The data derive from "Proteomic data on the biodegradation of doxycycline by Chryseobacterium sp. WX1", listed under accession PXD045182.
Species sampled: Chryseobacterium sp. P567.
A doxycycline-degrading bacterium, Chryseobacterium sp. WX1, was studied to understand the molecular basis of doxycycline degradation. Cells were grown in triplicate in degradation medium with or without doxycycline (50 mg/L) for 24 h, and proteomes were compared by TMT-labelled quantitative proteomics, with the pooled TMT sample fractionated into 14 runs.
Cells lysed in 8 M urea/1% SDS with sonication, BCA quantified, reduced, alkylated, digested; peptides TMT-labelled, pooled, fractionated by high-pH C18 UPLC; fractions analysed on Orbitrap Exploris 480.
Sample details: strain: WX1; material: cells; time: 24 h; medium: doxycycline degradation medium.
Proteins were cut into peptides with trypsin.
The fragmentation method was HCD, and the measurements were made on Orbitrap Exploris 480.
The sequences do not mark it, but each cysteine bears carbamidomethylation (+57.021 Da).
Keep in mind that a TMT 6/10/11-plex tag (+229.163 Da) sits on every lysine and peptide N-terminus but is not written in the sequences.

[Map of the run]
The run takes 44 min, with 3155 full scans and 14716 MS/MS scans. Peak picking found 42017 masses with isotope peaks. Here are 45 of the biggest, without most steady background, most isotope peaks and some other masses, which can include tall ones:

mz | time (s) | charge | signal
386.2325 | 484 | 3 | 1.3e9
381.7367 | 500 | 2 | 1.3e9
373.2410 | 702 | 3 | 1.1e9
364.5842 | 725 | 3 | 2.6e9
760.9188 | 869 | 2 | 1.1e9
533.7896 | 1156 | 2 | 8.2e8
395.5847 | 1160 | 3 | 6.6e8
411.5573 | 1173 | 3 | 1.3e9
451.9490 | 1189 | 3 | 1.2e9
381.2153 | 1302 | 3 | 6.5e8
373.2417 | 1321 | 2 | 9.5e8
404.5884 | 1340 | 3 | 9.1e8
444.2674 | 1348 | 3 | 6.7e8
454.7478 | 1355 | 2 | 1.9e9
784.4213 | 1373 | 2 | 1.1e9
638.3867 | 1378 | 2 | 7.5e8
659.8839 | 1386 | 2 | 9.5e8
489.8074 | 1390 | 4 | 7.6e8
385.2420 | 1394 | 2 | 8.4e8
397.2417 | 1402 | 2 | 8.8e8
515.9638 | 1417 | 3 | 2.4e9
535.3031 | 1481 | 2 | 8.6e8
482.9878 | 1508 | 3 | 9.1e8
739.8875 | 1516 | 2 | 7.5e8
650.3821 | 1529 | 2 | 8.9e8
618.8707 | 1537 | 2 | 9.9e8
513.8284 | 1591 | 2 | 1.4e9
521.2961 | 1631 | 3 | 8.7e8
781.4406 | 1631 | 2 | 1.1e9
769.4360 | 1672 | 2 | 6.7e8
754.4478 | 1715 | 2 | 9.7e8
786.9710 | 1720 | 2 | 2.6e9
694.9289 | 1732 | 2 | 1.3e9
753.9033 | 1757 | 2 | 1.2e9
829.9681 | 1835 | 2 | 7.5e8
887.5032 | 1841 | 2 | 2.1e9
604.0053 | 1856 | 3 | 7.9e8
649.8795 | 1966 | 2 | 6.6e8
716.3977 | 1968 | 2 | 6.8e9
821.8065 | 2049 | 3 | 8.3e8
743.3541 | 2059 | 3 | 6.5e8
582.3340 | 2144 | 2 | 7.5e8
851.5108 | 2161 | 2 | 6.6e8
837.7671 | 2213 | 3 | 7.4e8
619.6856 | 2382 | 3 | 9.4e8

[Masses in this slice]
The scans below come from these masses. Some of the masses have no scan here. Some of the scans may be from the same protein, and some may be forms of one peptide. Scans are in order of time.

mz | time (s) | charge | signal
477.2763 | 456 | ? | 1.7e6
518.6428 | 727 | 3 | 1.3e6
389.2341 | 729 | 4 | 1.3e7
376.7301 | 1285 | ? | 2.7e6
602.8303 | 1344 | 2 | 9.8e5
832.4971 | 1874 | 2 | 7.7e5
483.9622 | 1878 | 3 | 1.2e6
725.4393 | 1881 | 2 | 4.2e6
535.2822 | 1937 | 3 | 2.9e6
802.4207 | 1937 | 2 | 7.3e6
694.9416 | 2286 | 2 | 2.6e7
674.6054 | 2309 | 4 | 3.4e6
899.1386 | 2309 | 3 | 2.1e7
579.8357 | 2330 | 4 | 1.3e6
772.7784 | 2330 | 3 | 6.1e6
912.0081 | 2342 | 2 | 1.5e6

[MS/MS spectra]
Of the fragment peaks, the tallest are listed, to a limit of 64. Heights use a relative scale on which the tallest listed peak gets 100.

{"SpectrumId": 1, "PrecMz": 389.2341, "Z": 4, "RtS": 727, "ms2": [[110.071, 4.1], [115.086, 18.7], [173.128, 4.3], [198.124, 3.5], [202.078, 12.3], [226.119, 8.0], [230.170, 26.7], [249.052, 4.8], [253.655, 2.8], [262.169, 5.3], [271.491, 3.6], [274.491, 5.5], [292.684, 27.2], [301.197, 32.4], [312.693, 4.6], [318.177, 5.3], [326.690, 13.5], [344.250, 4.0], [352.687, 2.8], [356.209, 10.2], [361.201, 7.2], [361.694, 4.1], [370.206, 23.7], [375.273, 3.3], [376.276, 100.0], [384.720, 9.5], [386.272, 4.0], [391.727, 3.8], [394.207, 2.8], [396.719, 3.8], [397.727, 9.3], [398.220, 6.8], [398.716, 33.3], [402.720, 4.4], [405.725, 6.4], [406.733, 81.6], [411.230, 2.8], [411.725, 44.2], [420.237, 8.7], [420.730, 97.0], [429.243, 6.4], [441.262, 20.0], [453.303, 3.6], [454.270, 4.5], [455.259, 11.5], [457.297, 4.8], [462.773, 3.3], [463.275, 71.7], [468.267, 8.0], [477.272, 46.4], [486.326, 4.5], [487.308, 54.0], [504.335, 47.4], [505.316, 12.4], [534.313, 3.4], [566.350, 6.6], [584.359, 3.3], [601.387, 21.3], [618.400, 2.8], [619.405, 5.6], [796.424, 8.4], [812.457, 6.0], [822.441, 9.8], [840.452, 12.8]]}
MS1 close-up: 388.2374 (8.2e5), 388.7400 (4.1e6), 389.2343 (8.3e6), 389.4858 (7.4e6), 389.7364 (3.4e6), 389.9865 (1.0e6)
Matched peaks: {"110.07": "immonium H", "198.12": "internal PQ-28", "226.12": "internal PQ", "230.17": "cleaved tag", "253.66": "b2-17^2", "262.17": "b2^2", "292.68": "y3-17^2", "301.20": "y3^2", "318.18": "b3-17^2", "326.69": "b3^2", "361.20": "b4-18^2", "361.69": "b4-17^2", "370.21": "b4^2", "376.28": "y1", "386.27": "b1", "411.73": "b5-18^2", "420.73": "b5^2", "468.27": "b6-18^2", "477.27": "b6^2", "486.33": "y2-18", "487.31": "y2-17", "504.34": "y2", "505.32": "b2-18", "584.36": "y3-17", "601.39": "y3", "812.46": "a5", "822.44": "b5-18", "840.45": "b5"}
Plausible peptides:
- RHESTIPQK (99%)
Protein: DUF1015 domain-containing protein (EU348_21265, A0A411DT80, Chryseobacterium indologenes)

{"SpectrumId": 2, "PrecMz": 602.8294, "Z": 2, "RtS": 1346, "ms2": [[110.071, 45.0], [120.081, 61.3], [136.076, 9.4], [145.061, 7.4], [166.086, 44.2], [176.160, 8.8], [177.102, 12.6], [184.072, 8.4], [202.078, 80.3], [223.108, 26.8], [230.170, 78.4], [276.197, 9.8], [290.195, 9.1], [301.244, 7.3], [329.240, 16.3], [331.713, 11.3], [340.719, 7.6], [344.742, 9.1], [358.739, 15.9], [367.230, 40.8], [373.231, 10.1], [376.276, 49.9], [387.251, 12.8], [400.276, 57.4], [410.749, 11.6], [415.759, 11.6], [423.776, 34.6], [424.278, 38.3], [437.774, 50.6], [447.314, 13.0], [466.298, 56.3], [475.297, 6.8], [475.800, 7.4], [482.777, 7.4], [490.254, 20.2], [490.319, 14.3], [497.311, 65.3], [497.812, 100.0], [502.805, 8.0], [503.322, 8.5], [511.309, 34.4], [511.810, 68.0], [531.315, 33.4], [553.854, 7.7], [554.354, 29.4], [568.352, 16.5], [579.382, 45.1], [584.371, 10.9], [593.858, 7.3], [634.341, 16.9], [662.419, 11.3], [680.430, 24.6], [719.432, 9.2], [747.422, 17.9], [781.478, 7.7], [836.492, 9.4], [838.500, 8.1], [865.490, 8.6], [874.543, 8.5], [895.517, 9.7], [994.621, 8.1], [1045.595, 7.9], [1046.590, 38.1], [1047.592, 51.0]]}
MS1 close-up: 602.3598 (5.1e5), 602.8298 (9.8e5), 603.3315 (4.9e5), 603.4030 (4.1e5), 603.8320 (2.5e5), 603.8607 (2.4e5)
Matched peaks: {"110.07": "immonium H", "120.08": "immonium F", "166.09": "y1", "223.11": "y2", "230.17": "cleaved tag", "367.23": "b1", "410.75": "b6-18^2", "466.30": "b2", "482.78": "b8-18^2", "579.38": "b3", "662.42": "b4-18", "680.43": "b4", "781.48": "b5", "838.50": "b6", "895.52": "b7"}
Plausible peptides:
- HVITTGGSGF (99%)
Protein: Beta-glucosidase (EG352_06290, A0AAD0YR90, Chryseobacterium indologenes)

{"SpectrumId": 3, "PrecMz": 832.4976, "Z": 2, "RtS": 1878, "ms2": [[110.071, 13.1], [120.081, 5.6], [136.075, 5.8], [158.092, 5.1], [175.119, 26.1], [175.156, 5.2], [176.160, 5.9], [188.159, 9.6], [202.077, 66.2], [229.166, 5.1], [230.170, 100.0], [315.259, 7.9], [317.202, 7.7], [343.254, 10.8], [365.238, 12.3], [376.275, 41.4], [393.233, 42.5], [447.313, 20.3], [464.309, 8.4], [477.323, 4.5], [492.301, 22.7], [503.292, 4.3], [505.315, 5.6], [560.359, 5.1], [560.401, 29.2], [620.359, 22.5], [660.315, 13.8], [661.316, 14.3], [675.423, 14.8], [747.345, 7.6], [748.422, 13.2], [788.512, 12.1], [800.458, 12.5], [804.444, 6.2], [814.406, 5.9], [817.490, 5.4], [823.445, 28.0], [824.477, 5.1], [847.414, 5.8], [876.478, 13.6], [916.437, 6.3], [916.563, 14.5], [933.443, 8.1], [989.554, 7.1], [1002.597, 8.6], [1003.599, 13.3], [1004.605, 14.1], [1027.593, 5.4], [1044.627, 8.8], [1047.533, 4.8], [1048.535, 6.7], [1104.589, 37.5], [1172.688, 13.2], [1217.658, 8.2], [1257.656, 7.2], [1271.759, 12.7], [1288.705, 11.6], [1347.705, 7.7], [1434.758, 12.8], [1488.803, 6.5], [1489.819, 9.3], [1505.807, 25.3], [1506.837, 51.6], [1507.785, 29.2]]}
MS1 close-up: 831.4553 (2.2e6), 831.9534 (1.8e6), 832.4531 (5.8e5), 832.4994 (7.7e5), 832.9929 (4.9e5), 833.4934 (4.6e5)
Matched peaks: {"136.08": "immonium Y", "230.17": "cleaved tag", "365.24": "a1", "376.28": "y1", "393.23": "b1", "447.31": "y2", "464.31": "a2", "492.30": "b2", "560.40": "y3", "620.36": "b3", "675.42": "y4", "748.42": "b4", "788.51": "y5", "876.48": "b5", "916.56": "y6", "989.55": "b6", "1027.59": "y7-17", "1044.63": "y7", "1104.59": "b7", "1172.69": "y8", "1217.66": "b8", "1271.76": "y9", "1288.71": "b9"}
Plausible peptides:
- YVQQQIDLAK (90%)
Protein: HTH luxR-type domain-containing protein (EU348_15250, A0A411DQ56, Chryseobacterium indologenes)

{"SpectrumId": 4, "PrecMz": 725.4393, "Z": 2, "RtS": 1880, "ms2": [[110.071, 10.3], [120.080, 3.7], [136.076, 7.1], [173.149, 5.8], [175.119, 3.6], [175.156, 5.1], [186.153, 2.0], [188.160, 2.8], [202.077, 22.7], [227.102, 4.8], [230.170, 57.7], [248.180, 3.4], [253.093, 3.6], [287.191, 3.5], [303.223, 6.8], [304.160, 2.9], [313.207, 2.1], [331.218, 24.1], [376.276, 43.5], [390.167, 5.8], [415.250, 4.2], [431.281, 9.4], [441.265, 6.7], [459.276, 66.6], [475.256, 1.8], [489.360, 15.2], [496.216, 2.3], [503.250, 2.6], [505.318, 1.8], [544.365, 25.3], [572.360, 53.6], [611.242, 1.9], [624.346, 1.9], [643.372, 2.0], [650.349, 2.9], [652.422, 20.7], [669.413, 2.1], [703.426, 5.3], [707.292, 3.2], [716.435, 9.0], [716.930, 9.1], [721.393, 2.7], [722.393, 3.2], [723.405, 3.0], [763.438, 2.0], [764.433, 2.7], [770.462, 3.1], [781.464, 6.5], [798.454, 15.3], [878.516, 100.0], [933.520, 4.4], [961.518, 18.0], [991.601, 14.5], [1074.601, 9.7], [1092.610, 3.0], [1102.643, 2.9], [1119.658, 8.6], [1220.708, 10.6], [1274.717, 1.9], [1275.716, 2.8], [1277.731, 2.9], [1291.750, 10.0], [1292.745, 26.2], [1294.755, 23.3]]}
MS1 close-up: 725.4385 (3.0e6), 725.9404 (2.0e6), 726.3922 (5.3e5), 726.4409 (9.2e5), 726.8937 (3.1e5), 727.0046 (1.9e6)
Matched peaks: {"136.08": "immonium Y", "227.10": "internal PE", "230.17": "cleaved tag", "303.22": "a1", "331.22": "b1", "376.28": "y1", "390.17": "internal PEY", "431.28": "a2", "441.27": "b2-18", "459.28": "b2", "489.36": "y2", "503.25": "internal LPEY", "544.37": "a3", "572.36": "b3", "652.42": "y3", "669.41": "b4", "716.44": "precursor-18^2", "716.93": "precursor-17^2", "764.43": "y4-17", "770.46": "a5", "781.46": "y4", "798.45": "b5", "878.52": "y5", "933.52": "a6", "961.52": "b6", "991.60": "y6", "1074.60": "b7", "1102.64": "y7-17", "1119.66": "y7"}
Plausible peptides:
- TQLPEYIK (99%)
Protein: DUF748 domain-containing protein (EU348_19710, A0A411DSH8, Chryseobacterium indologenes)

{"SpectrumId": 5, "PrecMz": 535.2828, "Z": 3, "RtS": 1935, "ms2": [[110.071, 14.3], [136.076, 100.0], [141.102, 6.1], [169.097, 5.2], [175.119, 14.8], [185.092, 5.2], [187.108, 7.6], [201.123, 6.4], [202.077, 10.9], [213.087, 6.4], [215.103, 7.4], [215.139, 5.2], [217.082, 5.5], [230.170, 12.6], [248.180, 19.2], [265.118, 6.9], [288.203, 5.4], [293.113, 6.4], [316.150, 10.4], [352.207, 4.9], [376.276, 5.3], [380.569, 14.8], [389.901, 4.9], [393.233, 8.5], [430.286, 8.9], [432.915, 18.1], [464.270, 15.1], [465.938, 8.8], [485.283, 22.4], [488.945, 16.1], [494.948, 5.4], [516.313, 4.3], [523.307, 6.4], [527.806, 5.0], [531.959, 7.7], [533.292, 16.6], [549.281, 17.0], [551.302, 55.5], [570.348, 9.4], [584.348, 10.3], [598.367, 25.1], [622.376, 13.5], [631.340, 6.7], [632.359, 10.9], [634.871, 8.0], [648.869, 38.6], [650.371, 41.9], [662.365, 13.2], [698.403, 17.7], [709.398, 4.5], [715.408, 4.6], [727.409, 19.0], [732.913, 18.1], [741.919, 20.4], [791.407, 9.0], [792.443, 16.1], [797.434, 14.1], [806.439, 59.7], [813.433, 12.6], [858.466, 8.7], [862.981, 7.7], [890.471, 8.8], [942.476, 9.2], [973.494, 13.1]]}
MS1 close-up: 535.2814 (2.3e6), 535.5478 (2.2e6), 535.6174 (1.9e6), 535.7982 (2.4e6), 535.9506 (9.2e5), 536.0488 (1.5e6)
Matched peaks: {"136.08": "immonium Y", "175.12": "y1", "230.17": "cleaved tag", "288.20": "y2", "393.23": "b1", "464.27": "b2", "485.28": "y4-64", "523.31": "a3", "533.29": "b3-18", "549.28": "y4", "551.30": "b3", "598.37": "y5-64", "622.38": "a4", "632.36": "b4-18", "650.37": "b4", "662.37": "y5", "727.41": "y6-64", "791.41": "y6", "813.43": "b5", "890.47": "y7-64", "942.48": "b6"}
Plausible peptides:
- YASVYEINM(ox)LR (99%)
Protein: NADH-quinone oxidoreductase subunit I (nuoI, A0A1Z3W833, Chryseobacterium indologenes)

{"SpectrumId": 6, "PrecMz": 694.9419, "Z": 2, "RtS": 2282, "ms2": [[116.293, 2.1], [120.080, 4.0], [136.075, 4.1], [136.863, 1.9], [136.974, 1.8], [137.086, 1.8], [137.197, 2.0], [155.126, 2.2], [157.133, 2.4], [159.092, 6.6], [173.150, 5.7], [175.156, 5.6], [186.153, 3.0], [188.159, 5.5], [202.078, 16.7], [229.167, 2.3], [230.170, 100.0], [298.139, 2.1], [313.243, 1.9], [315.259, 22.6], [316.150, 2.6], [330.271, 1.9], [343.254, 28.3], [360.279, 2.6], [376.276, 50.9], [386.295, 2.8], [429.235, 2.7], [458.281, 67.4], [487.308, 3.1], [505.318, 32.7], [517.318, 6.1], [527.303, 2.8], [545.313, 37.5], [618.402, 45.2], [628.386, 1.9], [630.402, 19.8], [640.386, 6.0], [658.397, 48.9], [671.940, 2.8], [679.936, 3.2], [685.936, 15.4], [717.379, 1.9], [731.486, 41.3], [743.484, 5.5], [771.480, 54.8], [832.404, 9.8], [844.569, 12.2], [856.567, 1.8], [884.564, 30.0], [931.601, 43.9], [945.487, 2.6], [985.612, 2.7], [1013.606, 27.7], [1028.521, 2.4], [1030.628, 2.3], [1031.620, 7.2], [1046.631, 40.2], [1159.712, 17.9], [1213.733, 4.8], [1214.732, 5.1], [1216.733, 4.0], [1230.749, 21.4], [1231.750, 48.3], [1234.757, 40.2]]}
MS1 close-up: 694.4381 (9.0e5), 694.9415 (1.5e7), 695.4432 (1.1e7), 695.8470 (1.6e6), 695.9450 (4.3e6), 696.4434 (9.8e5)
Matched peaks: {"230.17": "cleaved tag", "298.14": "internal DSI-18", "315.26": "a1", "316.15": "internal DSI", "343.25": "b1", "376.28": "y1", "429.24": "internal DSII", "458.28": "b2", "487.31": "y2-18", "505.32": "y2", "517.32": "a3", "527.30": "b3-18", "545.31": "b3", "618.40": "y3", "630.40": "a4", "640.39": "b4-18", "658.40": "b4", "685.94": "precursor-18^2", "731.49": "y4", "743.48": "a5", "771.48": "b5", "844.57": "y5", "856.57": "a6", "884.56": "b6", "931.60": "y6", "985.61": "a7", "1013.61": "b7", "1046.63": "y7"}
Plausible peptides:
- IDSIILEK (80%)
- IDSIIIEK (10%)
- LDSIIIEK (10%)
Protein: VWFA domain-containing protein (AOB46_20400, A0A0N0ZUP2, Chryseobacterium indologenes)

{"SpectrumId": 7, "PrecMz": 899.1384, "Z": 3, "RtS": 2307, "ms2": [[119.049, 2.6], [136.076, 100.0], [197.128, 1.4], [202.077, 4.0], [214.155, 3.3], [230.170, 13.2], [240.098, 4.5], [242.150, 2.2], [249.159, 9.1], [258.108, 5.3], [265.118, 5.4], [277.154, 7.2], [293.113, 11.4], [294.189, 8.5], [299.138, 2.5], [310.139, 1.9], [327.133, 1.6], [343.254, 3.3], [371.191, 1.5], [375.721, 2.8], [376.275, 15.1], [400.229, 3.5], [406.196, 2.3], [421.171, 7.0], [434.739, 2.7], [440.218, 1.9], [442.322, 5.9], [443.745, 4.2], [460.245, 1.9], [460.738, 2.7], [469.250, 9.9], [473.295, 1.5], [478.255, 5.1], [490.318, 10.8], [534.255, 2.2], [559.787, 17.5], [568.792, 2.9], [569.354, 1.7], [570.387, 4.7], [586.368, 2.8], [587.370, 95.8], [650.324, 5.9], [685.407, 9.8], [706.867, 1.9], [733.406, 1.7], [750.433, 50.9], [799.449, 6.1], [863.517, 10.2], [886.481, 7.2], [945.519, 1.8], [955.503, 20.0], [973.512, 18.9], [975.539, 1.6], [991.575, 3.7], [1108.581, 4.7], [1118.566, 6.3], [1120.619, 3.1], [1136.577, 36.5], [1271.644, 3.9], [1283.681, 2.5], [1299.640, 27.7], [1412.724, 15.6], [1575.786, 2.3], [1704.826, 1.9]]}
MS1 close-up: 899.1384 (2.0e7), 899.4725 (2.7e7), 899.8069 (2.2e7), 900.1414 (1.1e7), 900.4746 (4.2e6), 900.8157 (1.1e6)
Matched peaks: {"136.08": "immonium Y", "214.16": "internal QI-28", "230.17": "cleaved tag", "240.10": "internal EQ-18", "242.15": "internal QI", "249.16": "internal YL-28", "258.11": "internal EQ", "265.12": "internal YE-28", "277.15": "internal YL", "293.11": "internal YE", "294.19": "y3^2", "299.14": "internal YY-28", "327.13": "internal YY", "343.25": "b1", "371.19": "internal EQI", "375.72": "y4^2", "376.28": "y1", "406.20": "internal LYE", "421.17": "internal YEQ", "440.22": "internal YYL", "442.32": "b2", "473.30": "y2-17", "490.32": "y2", "534.26": "internal LYEQ", "587.37": "y3", "685.41": "b4", "733.41": "y4-17", "750.43": "y4", "799.45": "b5", "863.52": "y5", "886.48": "b6", "945.52": "a7", "955.50": "b7-18", "973.51": "b7", "991.58": "y6", "1108.58": "a8", "1118.57": "b8-18", "1120.62": "y7", "1136.58": "b8", "1271.64": "a9", "1283.68": "y8", "1299.64": "b9", "1412.72": "b10", "1575.79": "b11", "1704.83": "b12"}
Plausible peptides:
- LVQDNSSYYLYEQIYPNK (99%)
Protein: DUF1015 domain-containing protein (EU348_21265, A0A411DT80, Chryseobacterium indologenes)

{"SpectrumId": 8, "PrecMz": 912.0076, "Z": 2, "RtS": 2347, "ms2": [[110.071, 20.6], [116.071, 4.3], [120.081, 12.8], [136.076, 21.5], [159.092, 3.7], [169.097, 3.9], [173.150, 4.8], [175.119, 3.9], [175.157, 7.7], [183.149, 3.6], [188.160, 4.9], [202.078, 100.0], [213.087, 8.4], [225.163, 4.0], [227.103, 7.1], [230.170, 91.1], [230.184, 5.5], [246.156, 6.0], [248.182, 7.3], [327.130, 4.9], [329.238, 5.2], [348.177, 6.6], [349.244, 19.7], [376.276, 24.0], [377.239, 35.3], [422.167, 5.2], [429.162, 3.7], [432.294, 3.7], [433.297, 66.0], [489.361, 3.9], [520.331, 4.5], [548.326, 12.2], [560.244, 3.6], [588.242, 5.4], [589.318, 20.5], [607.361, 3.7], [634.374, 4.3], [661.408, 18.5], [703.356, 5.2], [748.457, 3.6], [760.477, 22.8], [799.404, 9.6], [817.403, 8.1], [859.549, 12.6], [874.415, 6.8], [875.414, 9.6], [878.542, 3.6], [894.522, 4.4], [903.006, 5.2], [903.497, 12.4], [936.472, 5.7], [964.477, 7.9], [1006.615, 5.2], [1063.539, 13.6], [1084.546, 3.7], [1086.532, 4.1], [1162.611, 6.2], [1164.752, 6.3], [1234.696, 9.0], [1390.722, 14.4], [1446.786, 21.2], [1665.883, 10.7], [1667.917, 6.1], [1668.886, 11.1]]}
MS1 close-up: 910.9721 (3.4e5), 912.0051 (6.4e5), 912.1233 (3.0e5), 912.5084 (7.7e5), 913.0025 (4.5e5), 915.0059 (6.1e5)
Matched peaks: {"120.08": "immonium F", "213.09": "internal PD", "230.17": "cleaved tag", "327.13": "internal PDN", "349.24": "a1", "376.28": "y1", "377.24": "b1", "433.30": "y2", "548.33": "y3", "588.24": "internal PDNNF", "589.32": "b3", "661.41": "y4", "703.36": "b4", "760.48": "y5", "817.40": "b5", "859.55": "y6", "903.01": "precursor-18^2", "903.50": "precursor-17^2", "936.47": "a6", "964.48": "b6", "1006.62": "y7", "1063.54": "b7", "1162.61": "b8", "1234.70": "y9", "1390.72": "b10", "1446.79": "y11"}
Plausible peptides:
- FPDNNFVVLN(deam)GK (99%)
Protein: VWFA domain-containing protein (AOB46_20400, A0A0N0ZUP2, Chryseobacterium indologenes)

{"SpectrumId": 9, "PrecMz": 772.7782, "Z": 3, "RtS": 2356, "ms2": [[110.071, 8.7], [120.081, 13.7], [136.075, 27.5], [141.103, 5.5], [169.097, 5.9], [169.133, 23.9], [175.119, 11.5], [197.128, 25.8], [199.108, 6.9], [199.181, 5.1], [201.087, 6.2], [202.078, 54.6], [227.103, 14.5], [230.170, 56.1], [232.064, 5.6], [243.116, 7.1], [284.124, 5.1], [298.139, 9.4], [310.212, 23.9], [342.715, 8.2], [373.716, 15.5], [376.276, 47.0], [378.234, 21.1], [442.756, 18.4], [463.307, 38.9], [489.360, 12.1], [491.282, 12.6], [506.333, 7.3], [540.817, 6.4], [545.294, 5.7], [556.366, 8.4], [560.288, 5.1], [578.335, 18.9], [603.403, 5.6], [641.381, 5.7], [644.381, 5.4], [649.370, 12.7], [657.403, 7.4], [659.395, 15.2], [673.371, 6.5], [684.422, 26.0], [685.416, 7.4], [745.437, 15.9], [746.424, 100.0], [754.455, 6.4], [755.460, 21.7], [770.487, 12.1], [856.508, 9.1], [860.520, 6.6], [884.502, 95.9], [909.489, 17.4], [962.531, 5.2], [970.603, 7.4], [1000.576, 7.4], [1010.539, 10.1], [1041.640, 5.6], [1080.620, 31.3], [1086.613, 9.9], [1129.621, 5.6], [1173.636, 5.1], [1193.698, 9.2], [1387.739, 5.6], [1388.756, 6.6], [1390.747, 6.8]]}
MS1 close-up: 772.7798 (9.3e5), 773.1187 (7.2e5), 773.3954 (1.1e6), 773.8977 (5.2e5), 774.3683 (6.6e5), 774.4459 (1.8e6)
Matched peaks: {"136.08": "immonium Y", "141.10": "internal PA-28", "169.10": "internal PA", "169.13": "internal PV-28", "197.13": "internal PV", "199.11": "internal EP-28", "201.09": "internal AE", "227.10": "internal EP", "230.17": "cleaved tag", "284.12": "internal PAN(deam)", "298.14": "internal AEP", "310.21": "internal PVL", "373.72": "y5^2", "376.28": "y1", "463.31": "y2", "556.37": "b3", "578.34": "y3", "649.37": "y4", "684.42": "b4", "746.42": "y5", "755.46": "b5", "856.51": "a6", "884.50": "b6", "909.49": "y6", "1010.54": "y7", "1080.62": "b8", "1193.70": "b9"}
Plausible peptides:
- VNLQAEPVLLTYPAN(deam)SK (99%)
Protein: DUF1015 domain-containing protein (EU348_21265, A0A411DT80, Chryseobacterium indologenes)

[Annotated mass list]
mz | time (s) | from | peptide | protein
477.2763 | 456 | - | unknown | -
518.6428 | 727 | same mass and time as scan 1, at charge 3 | RHESTIPQK | DUF1015 domain-containing protein (A0A411DT80)
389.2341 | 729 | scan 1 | RHESTIPQK | DUF1015 domain-containing protein (A0A411DT80)
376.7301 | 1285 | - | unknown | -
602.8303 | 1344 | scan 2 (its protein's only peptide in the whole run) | HVITTGGSGF | Beta-glucosidase (A0AAD0YR90) (rests on one peptide)
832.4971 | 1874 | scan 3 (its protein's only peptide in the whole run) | YVQQQIDLAK | HTH luxR-type domain-containing protein (A0A411DQ56) (rests on one peptide)
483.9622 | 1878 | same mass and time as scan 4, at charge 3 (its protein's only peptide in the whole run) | TQLPEYIK | DUF748 domain-containing protein (A0A411DSH8) (rests on one peptide)
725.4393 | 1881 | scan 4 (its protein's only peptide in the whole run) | TQLPEYIK | DUF748 domain-containing protein (A0A411DSH8) (rests on one peptide)
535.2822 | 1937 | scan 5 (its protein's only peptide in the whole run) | YASVYEINM(ox)LR | nuoI (rests on one peptide)
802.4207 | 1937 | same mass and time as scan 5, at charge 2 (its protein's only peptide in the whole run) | YASVYEINM(ox)LR | nuoI (rests on one peptide)
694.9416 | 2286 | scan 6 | IDSIILEK (I or L uncertain) | VWFA domain-containing protein (A0A0N0ZUP2)
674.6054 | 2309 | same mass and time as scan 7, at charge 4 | LVQDNSSYYLYEQIYPNK | DUF1015 domain-containing protein (A0A411DT80)
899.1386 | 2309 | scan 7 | LVQDNSSYYLYEQIYPNK | DUF1015 domain-containing protein (A0A411DT80)
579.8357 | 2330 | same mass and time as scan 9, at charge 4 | VNLQAEPVLLTYPAN(deam)SK | DUF1015 domain-containing protein (A0A411DT80)
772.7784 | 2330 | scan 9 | VNLQAEPVLLTYPAN(deam)SK | DUF1015 domain-containing protein (A0A411DT80)
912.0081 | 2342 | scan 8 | FPDNNFVVLN(deam)GK | VWFA domain-containing protein (A0A0N0ZUP2)

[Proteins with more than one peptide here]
- Scans 1, 7 and 9: 3 peptides of DUF1015 domain-containing protein (EU348_21265, A0A411DT80, Chryseobacterium indologenes). These scans cover residues 78-95, 117-125 and 136-152 of its 414 residues.
- Scans 6 and 8: 2 peptides of VWFA domain-containing protein (AOB46_20400, A0A0N0ZUP2, Chryseobacterium indologenes). These scans cover residues 203-210 and 219-230 of its 347 residues.